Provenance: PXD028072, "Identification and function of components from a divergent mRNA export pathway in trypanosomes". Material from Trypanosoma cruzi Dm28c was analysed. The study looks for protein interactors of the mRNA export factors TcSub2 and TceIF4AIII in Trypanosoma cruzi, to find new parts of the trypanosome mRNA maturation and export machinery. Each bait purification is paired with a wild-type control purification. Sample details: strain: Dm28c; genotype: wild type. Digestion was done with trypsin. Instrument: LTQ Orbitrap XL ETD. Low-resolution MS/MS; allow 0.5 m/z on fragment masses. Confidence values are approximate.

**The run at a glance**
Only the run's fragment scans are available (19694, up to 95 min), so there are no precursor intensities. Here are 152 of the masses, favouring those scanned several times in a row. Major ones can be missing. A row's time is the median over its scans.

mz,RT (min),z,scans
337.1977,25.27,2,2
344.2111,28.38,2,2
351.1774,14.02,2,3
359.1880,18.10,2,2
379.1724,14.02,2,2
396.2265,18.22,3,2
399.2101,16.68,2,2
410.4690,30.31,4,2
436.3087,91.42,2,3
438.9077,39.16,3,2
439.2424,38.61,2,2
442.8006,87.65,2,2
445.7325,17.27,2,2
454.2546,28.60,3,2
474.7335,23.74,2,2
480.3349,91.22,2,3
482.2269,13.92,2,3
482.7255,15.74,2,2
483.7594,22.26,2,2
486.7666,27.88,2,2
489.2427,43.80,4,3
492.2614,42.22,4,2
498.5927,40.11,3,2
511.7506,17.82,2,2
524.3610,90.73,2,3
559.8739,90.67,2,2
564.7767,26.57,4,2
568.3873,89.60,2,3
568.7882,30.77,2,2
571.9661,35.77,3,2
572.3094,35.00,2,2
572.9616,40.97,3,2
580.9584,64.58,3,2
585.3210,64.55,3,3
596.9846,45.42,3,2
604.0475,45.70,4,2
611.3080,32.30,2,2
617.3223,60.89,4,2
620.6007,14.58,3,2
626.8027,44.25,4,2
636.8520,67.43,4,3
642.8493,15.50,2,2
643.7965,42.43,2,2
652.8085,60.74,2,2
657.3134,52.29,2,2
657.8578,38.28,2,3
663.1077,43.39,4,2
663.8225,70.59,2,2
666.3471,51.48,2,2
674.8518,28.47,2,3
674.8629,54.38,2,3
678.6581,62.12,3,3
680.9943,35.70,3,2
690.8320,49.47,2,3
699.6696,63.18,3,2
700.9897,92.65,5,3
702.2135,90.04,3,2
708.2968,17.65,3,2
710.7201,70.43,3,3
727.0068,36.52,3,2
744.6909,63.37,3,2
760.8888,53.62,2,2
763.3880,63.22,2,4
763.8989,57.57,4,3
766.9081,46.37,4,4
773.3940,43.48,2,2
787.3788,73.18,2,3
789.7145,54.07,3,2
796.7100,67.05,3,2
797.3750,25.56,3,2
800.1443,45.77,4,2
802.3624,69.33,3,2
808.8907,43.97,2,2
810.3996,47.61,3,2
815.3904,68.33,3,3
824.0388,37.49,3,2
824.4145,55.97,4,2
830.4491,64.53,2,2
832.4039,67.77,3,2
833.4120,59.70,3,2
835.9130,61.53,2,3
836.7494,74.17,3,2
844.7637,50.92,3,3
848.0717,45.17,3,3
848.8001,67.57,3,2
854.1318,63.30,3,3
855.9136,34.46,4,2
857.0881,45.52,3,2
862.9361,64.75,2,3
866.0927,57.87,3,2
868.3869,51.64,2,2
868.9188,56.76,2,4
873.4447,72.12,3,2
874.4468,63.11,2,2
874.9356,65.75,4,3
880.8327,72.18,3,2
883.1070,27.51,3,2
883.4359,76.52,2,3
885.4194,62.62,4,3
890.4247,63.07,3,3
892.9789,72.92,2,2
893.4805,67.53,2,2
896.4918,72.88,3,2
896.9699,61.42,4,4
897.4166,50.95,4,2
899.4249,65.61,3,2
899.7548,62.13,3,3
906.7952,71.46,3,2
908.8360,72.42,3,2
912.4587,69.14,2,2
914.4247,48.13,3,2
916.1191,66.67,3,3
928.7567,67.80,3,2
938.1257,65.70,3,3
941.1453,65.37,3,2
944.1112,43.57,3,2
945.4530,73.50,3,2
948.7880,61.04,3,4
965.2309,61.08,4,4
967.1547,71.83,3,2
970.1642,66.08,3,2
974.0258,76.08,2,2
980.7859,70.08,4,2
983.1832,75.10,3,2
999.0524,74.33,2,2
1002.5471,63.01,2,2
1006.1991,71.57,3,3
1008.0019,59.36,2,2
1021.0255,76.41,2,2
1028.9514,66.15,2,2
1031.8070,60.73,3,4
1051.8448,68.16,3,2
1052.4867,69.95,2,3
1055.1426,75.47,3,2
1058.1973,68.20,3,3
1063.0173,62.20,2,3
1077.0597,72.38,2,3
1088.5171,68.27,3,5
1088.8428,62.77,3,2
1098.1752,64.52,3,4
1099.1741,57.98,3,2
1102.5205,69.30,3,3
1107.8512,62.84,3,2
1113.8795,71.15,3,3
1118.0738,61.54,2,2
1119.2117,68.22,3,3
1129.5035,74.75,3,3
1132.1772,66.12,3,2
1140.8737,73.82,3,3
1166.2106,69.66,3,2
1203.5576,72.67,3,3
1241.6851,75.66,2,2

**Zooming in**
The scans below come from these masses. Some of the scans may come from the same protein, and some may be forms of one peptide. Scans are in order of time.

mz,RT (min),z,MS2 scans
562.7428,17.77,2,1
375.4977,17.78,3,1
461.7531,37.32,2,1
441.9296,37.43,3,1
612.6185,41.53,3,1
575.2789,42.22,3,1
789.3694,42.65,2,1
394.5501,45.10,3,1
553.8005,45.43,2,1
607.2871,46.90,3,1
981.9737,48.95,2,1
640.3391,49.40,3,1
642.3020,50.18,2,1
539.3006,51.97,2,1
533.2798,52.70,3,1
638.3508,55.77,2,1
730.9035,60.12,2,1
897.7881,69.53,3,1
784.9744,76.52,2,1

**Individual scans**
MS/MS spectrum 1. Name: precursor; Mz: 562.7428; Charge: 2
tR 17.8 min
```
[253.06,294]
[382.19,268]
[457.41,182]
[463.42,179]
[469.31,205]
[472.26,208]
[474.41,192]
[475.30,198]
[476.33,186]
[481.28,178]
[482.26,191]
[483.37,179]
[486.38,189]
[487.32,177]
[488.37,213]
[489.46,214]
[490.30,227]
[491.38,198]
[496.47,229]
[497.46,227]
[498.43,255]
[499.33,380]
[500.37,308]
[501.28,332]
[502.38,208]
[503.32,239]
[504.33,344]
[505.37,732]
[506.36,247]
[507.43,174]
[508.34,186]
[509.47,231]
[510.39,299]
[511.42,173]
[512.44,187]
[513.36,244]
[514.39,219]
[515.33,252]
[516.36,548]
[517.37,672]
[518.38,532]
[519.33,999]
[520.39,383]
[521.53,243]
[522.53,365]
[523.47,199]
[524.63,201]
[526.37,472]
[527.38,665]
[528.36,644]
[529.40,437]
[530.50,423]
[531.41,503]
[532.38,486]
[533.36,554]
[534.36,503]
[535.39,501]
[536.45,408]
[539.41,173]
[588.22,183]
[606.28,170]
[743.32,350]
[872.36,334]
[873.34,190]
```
Best candidate: DHESHPGMSK (secure)
Source protein: Glutamate dehydrogenase (TCDM_03103, V5B4M0)
Peak identities: 519.33 y5, 743.32 y7 +SH, 872.36 y8 +E, 505.37 y9^2 +H, 253.06 b2 +DH, 382.19 b3 +E, 469.31 b4 +S, 606.28 b5 +H, 588.22 b5-18, 520.39 y5 13C

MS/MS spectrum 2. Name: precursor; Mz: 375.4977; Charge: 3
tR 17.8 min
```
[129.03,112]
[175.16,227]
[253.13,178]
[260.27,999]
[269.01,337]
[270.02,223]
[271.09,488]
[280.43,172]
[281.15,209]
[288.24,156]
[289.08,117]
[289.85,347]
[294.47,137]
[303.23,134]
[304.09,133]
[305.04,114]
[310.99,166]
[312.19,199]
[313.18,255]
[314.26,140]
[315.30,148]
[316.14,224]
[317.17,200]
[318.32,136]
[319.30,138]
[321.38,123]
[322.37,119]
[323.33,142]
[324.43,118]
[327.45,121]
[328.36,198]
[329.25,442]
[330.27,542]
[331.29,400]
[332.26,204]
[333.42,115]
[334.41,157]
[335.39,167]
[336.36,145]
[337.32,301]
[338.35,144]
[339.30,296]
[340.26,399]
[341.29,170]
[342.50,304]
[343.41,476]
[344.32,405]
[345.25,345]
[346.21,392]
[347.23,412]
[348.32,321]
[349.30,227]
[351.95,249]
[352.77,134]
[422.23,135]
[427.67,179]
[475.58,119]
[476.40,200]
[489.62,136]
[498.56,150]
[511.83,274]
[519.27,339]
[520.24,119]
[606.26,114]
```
The same neutral mass as scan 1, at another charge and at about the same time. The peaks in common include that scan's b2, b5 and y5.
Best candidate: DHESHPGMSK (probable)
Source protein: Glutamate dehydrogenase (TCDM_03103, V5B4M0)
Peak identities: 422.23 y4, 519.27 y5 +P, 260.27 y5^2, 337.32 y9^3, 253.13 b2 +DH, 606.26 b5 +ESH, 520.24 y5 13C

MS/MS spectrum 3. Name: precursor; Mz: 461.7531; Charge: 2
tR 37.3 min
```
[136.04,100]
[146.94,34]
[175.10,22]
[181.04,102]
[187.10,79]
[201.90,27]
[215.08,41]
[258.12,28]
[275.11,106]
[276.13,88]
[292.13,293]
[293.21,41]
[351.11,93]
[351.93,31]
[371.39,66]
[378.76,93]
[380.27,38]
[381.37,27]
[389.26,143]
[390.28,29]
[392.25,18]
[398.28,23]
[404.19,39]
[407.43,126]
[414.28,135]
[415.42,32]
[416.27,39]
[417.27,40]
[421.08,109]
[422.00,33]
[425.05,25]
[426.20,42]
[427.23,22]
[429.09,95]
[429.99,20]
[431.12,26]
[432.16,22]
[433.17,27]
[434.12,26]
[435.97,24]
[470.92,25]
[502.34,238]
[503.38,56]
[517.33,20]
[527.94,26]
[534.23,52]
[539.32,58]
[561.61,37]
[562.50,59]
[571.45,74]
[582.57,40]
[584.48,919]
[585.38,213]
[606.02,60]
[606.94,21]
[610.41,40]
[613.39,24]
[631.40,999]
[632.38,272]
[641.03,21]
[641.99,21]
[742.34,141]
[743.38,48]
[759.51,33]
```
Best candidate: YQELLTR (secure)
Source protein: Glutamate dehydrogenase (TCDM_03103, V5B4M0)
Peak identities: 175.10 y1 +R, 276.13 y2 +T, 389.26 y3 +L, 502.34 y4 +L, 631.40 y5 +E, 759.51 y6 +Q, 292.13 b2 +YQ, 421.08 b3 +E, 534.23 b4 +L, 258.12 y2-18, 613.39 y5-18, 742.34 y6-17, 275.11 b2-17, 404.19 b3-17, 517.33 b4-17, 390.28 y3 13C, 422.00 b3 13C, 503.38 y4 13C, 632.38 y5 13C, 743.38 y6-17 13C

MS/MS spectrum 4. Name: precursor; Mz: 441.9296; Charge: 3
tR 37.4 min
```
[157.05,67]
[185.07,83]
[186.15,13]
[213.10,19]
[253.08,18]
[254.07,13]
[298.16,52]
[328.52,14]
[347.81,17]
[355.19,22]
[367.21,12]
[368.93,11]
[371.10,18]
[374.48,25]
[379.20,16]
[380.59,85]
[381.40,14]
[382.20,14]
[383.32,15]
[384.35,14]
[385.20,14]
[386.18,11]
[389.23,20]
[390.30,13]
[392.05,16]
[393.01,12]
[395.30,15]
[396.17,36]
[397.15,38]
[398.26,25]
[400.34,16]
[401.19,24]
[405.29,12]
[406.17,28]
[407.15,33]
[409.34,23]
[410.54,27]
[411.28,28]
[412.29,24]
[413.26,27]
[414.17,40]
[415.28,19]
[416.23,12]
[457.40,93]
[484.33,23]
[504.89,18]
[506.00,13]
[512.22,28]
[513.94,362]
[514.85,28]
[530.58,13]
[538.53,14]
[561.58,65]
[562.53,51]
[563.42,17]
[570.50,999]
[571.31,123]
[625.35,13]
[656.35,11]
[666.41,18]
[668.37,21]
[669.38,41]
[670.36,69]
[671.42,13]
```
Best candidate: ALLLKEPNGVNR (probable)
Source protein: Glutamate dehydrogenase (TCDM_03103, V5B4M0)
Peak identities: 457.40 y8^2, 513.94 y9^2 +L, 570.50 y10^2 +L, 380.59 y10^3, 185.07 b2 +AL, 298.16 b3 +L, 411.28 b4 +L, 668.37 b6 +KE

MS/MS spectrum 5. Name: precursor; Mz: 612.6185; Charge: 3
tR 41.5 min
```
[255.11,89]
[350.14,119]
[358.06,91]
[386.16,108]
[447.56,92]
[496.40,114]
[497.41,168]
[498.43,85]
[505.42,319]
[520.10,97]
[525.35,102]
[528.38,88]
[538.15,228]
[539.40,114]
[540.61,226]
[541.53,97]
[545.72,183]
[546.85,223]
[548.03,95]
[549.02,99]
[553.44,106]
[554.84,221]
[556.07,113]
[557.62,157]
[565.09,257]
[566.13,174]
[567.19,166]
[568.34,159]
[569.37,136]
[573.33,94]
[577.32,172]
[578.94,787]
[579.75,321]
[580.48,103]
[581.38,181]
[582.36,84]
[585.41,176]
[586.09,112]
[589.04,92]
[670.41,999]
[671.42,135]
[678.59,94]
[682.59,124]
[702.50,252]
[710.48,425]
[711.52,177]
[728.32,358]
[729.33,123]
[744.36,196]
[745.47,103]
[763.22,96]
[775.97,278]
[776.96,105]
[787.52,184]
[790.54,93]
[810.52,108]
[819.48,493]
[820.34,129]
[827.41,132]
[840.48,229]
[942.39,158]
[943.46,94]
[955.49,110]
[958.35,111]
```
Best candidate: TPSM[Oxidation]GGIPHDVYGMTTR (secure)
Source protein: Glutamate dehydrogenase (TCDM_03103, V5B4M0)
Peak identities: 565.09 y5, 728.32 y6 +Y, 827.41 y7 +V, 942.39 y8 +D, 702.50 y13^2, 775.97 y14^2 +M[Oxidation], 819.48 y15^2 +S, 578.94 y16^3 +P, 447.56 b9^2, 505.42 b10^2 +D, 554.84 b11^2 +V, 729.33 y6 13C, 943.46 y8 13C

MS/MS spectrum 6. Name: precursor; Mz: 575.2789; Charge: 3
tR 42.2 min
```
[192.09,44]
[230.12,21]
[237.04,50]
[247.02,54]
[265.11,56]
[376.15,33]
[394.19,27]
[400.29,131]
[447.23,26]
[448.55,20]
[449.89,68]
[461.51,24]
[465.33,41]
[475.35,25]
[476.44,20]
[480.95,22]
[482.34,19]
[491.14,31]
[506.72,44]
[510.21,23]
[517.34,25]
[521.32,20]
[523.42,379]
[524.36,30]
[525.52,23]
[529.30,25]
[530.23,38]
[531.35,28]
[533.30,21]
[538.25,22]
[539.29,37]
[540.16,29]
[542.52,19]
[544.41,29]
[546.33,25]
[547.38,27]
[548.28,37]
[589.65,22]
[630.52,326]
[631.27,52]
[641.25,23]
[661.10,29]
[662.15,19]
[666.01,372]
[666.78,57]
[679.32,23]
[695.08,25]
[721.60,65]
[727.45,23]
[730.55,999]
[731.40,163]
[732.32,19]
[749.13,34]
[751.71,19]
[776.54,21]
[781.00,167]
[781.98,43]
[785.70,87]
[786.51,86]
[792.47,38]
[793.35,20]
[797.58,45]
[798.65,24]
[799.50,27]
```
Best candidate: YTEADVFVPC[Carbamidomethyl]GGRPR (secure)
Source protein: Glutamate dehydrogenase (TCDM_03103, V5B4M0)
Peak identities: 799.50 y7, 400.29 y7^2, 523.42 y9^2 +FV, 630.52 y11^2 +DV, 666.01 y12^2 +A, 730.55 y13^2 +E, 781.00 y14^2 +T, 265.11 b2 +YT, 394.19 b3 +E, 465.33 b4 +A, 679.32 b6 +DV

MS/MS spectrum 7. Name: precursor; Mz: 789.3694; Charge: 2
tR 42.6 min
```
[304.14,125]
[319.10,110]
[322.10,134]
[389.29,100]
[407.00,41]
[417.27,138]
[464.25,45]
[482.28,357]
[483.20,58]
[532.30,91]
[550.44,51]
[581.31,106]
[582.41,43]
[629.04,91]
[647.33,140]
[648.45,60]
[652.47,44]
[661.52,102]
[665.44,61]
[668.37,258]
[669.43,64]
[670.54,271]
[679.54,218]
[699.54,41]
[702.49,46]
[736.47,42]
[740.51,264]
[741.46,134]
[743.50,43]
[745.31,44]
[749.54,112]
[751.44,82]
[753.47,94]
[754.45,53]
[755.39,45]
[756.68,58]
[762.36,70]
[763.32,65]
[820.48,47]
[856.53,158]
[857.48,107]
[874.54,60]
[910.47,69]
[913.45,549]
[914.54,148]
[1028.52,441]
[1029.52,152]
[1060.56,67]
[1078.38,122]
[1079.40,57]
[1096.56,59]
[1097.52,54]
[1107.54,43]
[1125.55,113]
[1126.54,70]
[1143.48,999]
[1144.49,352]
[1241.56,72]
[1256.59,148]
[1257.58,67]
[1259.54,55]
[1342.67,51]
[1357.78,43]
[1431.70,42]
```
Best candidate: GYTIDDGSTSVYTAK (secure)
Source protein: a variant or close relative of Glutamate dehydrogenase (TCDM_03103, V5B4M0)
Peak identities: 319.10 y3 +TAK, 482.28 y4 +Y, 581.31 y5 +V, 668.37 y6 +S, 856.53 y8 +ST, 913.45 y9 +G, 1028.52 y10 +D, 1143.48 y11 +D, 1256.59 y12 +I, 629.04 y12^2, 1357.78 y13 +T, 679.54 y13^2, 322.10 b3 +GYT, 910.47 b9, 1096.56 b11 +SV, 1259.54 b12 +Y, 1431.70 b14 +TA, 464.25 y4-18, 751.44 y7-18, 1125.55 y11-18, 670.54 y13-18^2, 304.14 b3-18, 417.27 b4-18, 532.30 b5-18, 647.33 b6-18, 1078.38 b11-18, 1241.56 b12-18, 1342.67 b13-18, 483.20 y4 13C, 582.41 y5 13C, 648.45 b6-18 13C, 669.43 y6 13C, 857.48 y8 13C, 914.54 y9 13C, 1029.52 y10 13C, 1079.40 b11-18 13C, 1144.49 y11 13C, 1257.58 y12 13C

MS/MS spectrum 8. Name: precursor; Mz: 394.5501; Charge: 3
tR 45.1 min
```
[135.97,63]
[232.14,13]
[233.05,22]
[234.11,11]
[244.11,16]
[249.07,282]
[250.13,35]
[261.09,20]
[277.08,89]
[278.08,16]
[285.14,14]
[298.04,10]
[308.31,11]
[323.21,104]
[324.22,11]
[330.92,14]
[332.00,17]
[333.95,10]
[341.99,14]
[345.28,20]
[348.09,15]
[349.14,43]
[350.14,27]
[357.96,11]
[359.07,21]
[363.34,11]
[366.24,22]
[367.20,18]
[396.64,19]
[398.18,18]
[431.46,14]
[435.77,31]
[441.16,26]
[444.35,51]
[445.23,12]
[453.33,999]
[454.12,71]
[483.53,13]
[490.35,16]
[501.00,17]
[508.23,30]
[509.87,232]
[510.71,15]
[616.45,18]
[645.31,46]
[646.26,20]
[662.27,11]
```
Best candidate: YILFHYTPK (secure)
Source protein: Glutamate dehydrogenase (TCDM_03103, V5B4M0)
Peak identities: 345.28 y3 +TPK, 508.23 y4 +Y, 645.31 y5 +H, 323.21 y5^2, 453.33 y7^2 +LF, 509.87 y8^2 +I, 277.08 b2 +YI, 444.35 y7-18^2, 249.07 a2, 646.26 y5 13C

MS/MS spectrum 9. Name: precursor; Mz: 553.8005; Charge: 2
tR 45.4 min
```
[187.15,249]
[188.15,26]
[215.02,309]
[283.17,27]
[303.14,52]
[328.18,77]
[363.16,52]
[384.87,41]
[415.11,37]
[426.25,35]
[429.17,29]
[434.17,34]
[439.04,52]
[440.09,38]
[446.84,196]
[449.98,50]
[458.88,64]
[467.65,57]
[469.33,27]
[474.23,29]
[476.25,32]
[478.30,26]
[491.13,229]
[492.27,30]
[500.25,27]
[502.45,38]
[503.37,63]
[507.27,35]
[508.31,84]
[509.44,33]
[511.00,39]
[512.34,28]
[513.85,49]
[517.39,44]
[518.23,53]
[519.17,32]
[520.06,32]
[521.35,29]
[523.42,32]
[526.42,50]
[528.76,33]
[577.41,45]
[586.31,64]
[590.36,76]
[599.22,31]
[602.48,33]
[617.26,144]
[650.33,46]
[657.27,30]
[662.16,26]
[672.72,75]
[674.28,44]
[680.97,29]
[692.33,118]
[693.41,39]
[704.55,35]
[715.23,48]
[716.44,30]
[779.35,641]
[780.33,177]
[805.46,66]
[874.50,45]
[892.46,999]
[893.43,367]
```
Best candidate: TLISDTLSEK (secure)
Source protein: Glutamate dehydrogenase (TCDM_03103, V5B4M0)
Peak identities: 363.16 y3 +SEK, 476.25 y4 +L, 692.33 y6 +DT, 779.35 y7 +S, 892.46 y8 +I, 446.84 y8^2, 215.02 b2 +TL, 328.18 b3 +I, 674.28 y6-18, 874.50 y8-18, 512.34 b5-18, 187.15 a2, 693.41 y6 13C, 780.33 y7 13C, 893.43 y8 13C

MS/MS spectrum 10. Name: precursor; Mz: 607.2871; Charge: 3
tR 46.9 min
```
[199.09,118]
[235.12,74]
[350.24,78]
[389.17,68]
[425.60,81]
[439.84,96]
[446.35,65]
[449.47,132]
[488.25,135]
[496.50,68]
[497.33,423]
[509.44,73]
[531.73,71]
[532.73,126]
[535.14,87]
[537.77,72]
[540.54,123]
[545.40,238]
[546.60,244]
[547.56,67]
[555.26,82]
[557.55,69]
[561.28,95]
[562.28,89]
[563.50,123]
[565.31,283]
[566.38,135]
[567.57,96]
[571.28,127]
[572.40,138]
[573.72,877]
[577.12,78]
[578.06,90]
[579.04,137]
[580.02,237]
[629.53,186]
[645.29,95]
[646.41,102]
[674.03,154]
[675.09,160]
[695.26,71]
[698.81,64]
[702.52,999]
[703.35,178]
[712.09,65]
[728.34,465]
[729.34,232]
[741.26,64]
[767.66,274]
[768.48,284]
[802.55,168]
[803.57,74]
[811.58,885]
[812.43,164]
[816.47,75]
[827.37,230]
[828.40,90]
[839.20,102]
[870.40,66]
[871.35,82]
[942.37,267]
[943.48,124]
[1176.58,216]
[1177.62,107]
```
Compared with scan 5, the neutral mass is about 15.99 Da lighter. The peaks in common include that scan's y5, y6, y7, y8 and y13^2. Shifted by that mass, divided by the ion's charge: scan 5's b9^2 to 439.84, b10^2 to 497.33, y15^2 to 811.58, y16^3 to 573.72.
Best candidate: TPSMGGIPHDVYGMTTR (secure)
Source protein: Glutamate dehydrogenase (TCDM_03103, V5B4M0)
Peak identities: 565.31 y5, 728.34 y6 +Y, 827.37 y7 +V, 942.37 y8 +D, 540.54 y9^2 +H, 1176.58 y10 +P, 645.29 y11^2 +I, 674.03 y12^2 +G, 702.52 y13^2 +G, 811.58 y15^2 +SM, 573.72 y16^3 +P, 199.09 b2 +TP, 741.26 b8, 439.84 b9^2 +H, 497.33 b10^2 +D, 802.55 y15-18^2, 488.25 b10-18^2, 537.77 b11-18^2, 389.17 a4, 566.38 y5 13C, 729.34 y6 13C, 828.40 y7 13C, 943.48 y8 13C, 1177.62 y10 13C

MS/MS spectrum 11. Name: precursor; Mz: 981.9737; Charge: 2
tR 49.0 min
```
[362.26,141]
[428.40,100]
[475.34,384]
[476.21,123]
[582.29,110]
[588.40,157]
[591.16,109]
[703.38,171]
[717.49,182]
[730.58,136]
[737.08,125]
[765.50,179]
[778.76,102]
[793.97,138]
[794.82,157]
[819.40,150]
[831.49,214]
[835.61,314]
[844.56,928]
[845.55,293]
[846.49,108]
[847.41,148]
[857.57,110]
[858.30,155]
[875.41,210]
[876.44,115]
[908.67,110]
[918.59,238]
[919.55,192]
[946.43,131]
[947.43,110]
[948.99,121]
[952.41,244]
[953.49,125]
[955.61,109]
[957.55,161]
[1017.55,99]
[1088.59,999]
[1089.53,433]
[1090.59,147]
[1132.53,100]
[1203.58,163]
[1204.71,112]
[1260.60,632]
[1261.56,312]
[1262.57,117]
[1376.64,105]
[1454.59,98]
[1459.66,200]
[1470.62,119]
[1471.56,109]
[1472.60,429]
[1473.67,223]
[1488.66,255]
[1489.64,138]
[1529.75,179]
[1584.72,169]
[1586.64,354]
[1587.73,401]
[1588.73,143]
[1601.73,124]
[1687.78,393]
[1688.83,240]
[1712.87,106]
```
Best candidate: FQTGGPDGDLGSNEILQSK (secure)
Source protein: Glutamate dehydrogenase (TCDM_03103, V5B4M0)
Peak identities: 362.26 y3 +QSK, 475.34 y4 +L, 588.40 y5 +I, 717.49 y6 +E, 831.49 y7 +N, 918.59 y8 +S, 1088.59 y10 +LG, 1203.58 y11 +D, 1260.60 y12 +G, 1472.60 y14 +PD, 737.08 y14^2, 1529.75 y15 +G, 765.50 y15^2, 1586.64 y16 +G, 793.97 y16^2, 1687.78 y17 +T, 844.56 y17^2, 908.67 y18^2 +Q, 703.38 b7, 875.41 b9 +GD, 1132.53 b12 +LGS, 1488.66 b15 +NEI, 1601.73 b16 +L, 957.55 y9-18, 835.61 y17-18^2, 858.30 b9-17, 1470.62 b15-18, 1584.72 b16-17, 1712.87 b17-17, 847.41 a9, 476.21 y4 13C, 876.44 b9 13C, 1089.53 y10 13C, 1204.71 y11 13C, 1261.56 y12 13C, 1471.56 b15-18 13C, 1473.67 y14 13C, 1489.64 b15 13C, 1587.73 y16 13C, 1688.83 y17 13C

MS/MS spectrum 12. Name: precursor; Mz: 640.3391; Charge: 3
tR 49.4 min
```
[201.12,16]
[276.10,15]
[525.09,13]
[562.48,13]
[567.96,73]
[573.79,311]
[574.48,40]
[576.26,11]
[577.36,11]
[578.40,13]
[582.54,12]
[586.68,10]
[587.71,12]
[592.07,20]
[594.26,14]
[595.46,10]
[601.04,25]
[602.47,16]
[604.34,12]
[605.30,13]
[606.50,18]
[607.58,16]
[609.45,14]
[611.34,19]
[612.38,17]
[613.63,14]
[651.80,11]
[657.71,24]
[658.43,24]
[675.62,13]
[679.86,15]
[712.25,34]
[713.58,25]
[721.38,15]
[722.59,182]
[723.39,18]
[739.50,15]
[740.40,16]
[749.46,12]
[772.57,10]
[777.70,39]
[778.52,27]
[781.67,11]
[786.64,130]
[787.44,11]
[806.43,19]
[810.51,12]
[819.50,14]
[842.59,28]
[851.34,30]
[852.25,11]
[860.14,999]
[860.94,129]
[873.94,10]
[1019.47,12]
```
Best candidate: TVFQENYNLAHTQLLK (secure)
Source protein: Glutamate dehydrogenase (TCDM_03103, V5B4M0)
Peak identities: 657.71 y11^2, 722.59 y12^2 +E, 786.64 y13^2 +Q, 860.14 y14^2 +F, 573.79 y14^3, 713.58 y12-18^2

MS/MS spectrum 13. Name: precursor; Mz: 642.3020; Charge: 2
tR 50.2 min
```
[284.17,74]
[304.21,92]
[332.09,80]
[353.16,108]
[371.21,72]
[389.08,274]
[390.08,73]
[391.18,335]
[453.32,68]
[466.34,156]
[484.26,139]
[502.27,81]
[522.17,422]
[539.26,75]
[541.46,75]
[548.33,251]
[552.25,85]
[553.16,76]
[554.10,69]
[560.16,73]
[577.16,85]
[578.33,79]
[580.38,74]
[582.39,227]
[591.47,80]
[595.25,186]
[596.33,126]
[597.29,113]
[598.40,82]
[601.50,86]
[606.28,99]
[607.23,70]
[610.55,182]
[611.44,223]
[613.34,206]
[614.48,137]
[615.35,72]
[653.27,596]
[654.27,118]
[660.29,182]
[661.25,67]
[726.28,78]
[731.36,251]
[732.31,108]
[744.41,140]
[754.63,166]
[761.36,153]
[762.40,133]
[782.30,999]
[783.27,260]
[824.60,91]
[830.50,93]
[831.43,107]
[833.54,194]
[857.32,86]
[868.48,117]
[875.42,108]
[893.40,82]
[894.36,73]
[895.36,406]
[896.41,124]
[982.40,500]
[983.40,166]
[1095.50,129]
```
Best candidate: TSLSLEMMSER (secure)
Source protein: Glutamate dehydrogenase (TCDM_03103, V5B4M0)
Peak identities: 304.21 y2 +ER, 391.18 y3 +S, 522.17 y4 +M, 653.27 y5 +M, 782.30 y6 +E, 895.36 y7 +L, 982.40 y8 +S, 1095.50 y9 +L, 548.33 y9^2, 389.08 b4, 502.27 b5 +L, 893.40 b8 +EMM, 539.26 y9-18^2, 284.17 b3-18, 371.21 b4-18, 484.26 b5-18, 613.34 b6-18, 744.41 b7-18, 875.42 b8-18, 390.08 b4 13C, 654.27 y5 13C, 783.27 y6 13C, 896.41 y7 13C, 983.40 y8 13C

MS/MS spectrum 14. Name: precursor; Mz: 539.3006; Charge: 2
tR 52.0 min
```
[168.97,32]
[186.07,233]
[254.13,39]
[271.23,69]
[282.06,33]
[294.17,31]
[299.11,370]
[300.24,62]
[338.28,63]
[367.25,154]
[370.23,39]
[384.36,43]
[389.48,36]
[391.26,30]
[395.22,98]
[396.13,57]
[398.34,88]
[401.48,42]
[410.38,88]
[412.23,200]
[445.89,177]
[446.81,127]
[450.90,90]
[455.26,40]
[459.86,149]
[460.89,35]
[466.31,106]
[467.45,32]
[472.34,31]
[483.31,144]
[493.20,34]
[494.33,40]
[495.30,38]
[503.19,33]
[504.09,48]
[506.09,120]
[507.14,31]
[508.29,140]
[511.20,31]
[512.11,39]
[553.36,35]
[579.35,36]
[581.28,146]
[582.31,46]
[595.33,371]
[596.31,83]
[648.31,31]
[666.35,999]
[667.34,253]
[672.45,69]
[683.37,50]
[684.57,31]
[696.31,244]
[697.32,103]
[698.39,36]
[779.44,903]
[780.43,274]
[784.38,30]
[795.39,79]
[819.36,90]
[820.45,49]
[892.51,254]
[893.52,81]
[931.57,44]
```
Best candidate: ANILASDVFK (secure)
Source protein: Glutamate dehydrogenase (TCDM_03103, V5B4M0)
Peak identities: 294.17 y2 +FK, 508.29 y4 +DV, 595.33 y5 +S, 666.35 y6 +A, 779.44 y7 +L, 892.51 y8 +I, 186.07 b2 +AN, 299.11 b3 +I, 412.23 b4 +L, 483.31 b5 +A, 784.38 b8 +SDV, 931.57 b9 +F, 648.31 y6-18, 168.97 b2-17, 282.06 b3-17, 395.22 b4-17, 466.31 b5-17, 553.36 b6-17, 271.23 a3, 384.36 a4, 455.26 a5, 467.45 b5-17 13C, 596.31 y5 13C, 780.43 y7 13C, 893.52 y8 13C

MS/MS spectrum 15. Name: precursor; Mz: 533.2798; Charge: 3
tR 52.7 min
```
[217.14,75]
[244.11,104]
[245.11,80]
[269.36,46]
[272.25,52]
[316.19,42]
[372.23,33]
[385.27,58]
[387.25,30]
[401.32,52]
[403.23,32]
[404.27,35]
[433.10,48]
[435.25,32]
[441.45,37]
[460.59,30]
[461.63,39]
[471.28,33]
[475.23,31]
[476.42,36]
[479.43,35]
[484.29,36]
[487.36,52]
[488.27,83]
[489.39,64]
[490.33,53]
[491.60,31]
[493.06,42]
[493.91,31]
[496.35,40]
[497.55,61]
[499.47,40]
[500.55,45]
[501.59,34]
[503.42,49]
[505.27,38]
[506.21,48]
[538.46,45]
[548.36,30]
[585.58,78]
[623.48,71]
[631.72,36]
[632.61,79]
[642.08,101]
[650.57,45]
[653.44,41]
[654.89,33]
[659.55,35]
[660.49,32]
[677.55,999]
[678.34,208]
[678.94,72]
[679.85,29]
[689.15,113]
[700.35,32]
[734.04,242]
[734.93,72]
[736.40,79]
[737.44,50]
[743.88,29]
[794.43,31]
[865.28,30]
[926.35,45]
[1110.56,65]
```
Best candidate: MLAISDISASLHDPK (secure)
Source protein: Glutamate dehydrogenase (TCDM_03103, V5B4M0)
Peak identities: 244.11 y2 +PK, 496.35 y4 +HD, 642.08 y12^2, 677.55 y13^2 +A, 734.04 y14^2 +L, 316.19 b3 +MLA, 217.14 a2, 488.27 a5

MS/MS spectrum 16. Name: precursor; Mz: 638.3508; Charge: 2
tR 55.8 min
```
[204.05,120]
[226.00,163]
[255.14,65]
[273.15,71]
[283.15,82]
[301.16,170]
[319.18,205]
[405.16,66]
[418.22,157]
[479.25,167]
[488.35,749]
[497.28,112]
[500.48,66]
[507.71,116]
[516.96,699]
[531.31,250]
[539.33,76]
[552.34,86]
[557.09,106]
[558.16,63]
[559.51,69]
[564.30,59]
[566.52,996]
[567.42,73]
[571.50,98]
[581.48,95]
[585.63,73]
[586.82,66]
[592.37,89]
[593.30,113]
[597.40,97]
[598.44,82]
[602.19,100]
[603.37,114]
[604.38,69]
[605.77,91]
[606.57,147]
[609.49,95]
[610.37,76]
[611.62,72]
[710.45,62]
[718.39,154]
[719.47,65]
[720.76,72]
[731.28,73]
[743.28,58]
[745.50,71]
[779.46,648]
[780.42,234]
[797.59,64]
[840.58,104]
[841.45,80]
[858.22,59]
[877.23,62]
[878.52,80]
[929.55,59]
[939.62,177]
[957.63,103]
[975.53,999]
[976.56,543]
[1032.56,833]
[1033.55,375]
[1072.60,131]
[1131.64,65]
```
Best candidate: GSVGPVFTLVDGK (secure)
Source protein: Glutamate dehydrogenase (TCDM_03103, V5B4M0)
Peak identities: 204.05 y2 +GK, 319.18 y3 +D, 418.22 y4 +V, 531.31 y5 +L, 779.46 y7 +FT, 878.52 y8 +V, 975.53 y9 +P, 488.35 y9^2, 1032.56 y10 +G, 516.96 y10^2, 1131.64 y11 +V, 566.52 y11^2, 301.16 b4, 497.28 b6 +PV, 745.50 b8 +FT, 957.63 b10 +LV, 1072.60 b11 +D, 283.15 b4-18, 479.25 b6-18, 939.62 b10-18, 273.15 a4, 929.55 a10, 780.42 y7 13C, 976.56 y9 13C, 1033.55 y10 13C

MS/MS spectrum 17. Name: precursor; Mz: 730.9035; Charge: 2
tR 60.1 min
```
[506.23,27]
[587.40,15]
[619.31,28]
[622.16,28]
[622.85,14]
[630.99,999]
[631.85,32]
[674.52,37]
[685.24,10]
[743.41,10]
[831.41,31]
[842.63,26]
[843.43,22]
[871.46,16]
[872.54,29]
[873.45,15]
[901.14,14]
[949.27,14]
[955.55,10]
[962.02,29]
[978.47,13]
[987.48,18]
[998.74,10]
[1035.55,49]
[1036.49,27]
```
Best candidate: LSPQGFLVLTEEK (secure)
Source protein: Glutamate dehydrogenase (TCDM_03103, V5B4M0)
Peak identities: 506.23 y4, 619.31 y5 +L, 831.41 y7 +LV, 1035.55 y9 +GF, 630.99 y11^2 +PQ, 674.52 y12^2 +S, 743.41 b7, 842.63 b8 +V, 955.55 b9 +L, 1036.49 y9 13C

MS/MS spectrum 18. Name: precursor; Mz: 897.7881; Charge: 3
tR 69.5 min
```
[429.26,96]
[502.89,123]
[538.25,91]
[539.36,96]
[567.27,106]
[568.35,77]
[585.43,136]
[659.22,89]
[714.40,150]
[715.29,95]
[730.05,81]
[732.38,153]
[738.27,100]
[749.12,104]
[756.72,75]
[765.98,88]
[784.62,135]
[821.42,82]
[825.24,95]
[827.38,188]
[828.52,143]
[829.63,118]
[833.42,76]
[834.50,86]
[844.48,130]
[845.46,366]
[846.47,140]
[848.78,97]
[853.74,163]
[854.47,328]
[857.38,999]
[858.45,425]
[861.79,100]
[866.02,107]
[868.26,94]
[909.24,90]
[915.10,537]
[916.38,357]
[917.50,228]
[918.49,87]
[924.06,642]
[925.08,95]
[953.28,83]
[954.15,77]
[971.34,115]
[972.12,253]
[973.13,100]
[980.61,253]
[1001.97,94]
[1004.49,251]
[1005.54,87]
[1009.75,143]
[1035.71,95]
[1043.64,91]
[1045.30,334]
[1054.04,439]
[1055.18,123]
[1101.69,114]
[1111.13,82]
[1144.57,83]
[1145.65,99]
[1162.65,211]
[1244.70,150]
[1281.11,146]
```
Best candidate: QTEILFLGPDENTAGTFPSDGALLGK (probable)
Source protein: Glutamate dehydrogenase (TCDM_03103, V5B4M0)
Peak identities: 857.38 y9, 429.26 y9^2, 1004.49 y10 +F, 502.89 y10^2, 1162.65 y12 +GT, 924.06 y19^2, 980.61 y20^2 +L, 1054.04 y21^2 +F, 585.43 b5, 732.38 b6 +F, 845.46 b7 +L, 730.05 b13^2, 844.48 b16^2 +AGT, 1244.70 b24^2, 1144.57 y12-18, 915.10 y19-18^2, 567.27 b5-18, 714.40 b6-18, 846.47 b7 13C, 858.45 y9 13C, 1005.54 y10 13C

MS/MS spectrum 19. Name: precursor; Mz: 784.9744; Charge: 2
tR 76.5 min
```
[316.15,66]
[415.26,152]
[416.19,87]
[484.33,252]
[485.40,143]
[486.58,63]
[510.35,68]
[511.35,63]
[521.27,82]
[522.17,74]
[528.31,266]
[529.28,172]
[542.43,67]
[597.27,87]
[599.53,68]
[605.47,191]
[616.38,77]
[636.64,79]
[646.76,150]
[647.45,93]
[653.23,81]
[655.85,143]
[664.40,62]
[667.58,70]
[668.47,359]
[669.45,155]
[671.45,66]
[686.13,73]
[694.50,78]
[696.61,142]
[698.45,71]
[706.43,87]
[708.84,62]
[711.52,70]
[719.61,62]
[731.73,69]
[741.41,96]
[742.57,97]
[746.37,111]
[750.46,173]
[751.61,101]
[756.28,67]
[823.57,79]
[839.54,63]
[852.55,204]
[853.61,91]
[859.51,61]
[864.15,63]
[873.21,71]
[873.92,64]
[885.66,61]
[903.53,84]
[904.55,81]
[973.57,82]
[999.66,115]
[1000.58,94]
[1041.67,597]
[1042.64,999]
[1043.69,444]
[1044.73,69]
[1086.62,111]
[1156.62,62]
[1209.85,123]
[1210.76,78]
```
Best candidate: SVEVIPSFLIPVLR (probable)
Source protein: Uncharacterized protein (TCDM_10760, V5BB77)
Peak identities: 484.33 y4, 1041.67 y9, 521.27 y9^2, 741.41 y13^2, 316.15 b3 +SVE, 415.26 b4 +V, 528.31 b5 +I, 859.51 b8 +PSF, 839.54 y7-18, 510.35 b5-18, 694.50 b7-18, 597.27 y5 or a6

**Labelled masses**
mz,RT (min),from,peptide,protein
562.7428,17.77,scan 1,DHESHPGMSK,Glutamate dehydrogenase (V5B4M0)
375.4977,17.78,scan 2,DHESHPGMSK,Glutamate dehydrogenase (V5B4M0)
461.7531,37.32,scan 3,YQELLTR,Glutamate dehydrogenase (V5B4M0)
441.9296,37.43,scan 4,ALLLKEPNGVNR,Glutamate dehydrogenase (V5B4M0)
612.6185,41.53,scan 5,TPSM[Oxidation]GGIPHDVYGMTTR,Glutamate dehydrogenase (V5B4M0)
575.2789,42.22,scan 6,YTEADVFVPC[Carbamidomethyl]GGRPR,Glutamate dehydrogenase (V5B4M0)
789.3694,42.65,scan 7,GYTIDDGSTSVYTAK,a variant or close relative of Glutamate dehydrogenase (V5B4M0)
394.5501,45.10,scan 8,YILFHYTPK,Glutamate dehydrogenase (V5B4M0)
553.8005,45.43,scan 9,TLISDTLSEK,Glutamate dehydrogenase (V5B4M0)
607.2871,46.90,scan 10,TPSMGGIPHDVYGMTTR,Glutamate dehydrogenase (V5B4M0)
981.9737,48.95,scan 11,FQTGGPDGDLGSNEILQSK,Glutamate dehydrogenase (V5B4M0)
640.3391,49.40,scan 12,TVFQENYNLAHTQLLK,Glutamate dehydrogenase (V5B4M0)
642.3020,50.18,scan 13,TSLSLEMMSER,Glutamate dehydrogenase (V5B4M0)
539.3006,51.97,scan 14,ANILASDVFK,Glutamate dehydrogenase (V5B4M0)
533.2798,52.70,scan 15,MLAISDISASLHDPK,Glutamate dehydrogenase (V5B4M0)
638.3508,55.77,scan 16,GSVGPVFTLVDGK,Glutamate dehydrogenase (V5B4M0)
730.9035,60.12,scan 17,LSPQGFLVLTEEK,Glutamate dehydrogenase (V5B4M0)
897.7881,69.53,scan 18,QTEILFLGPDENTAGTFPSDGALLGK,Glutamate dehydrogenase (V5B4M0)
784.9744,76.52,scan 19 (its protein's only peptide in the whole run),SVEVIPSFLIPVLR,Uncharacterized protein (V5BB77) (rests on one peptide)

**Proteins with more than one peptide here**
- Scans 1, 2, 3, 4, 5, 6, 7, 8, 9, 10, 11, 12, 13, 14, 15, 16, 17 and 18: 16 peptides of Glutamate dehydrogenase (TCDM_03103, V5B4M0) or of its close relatives.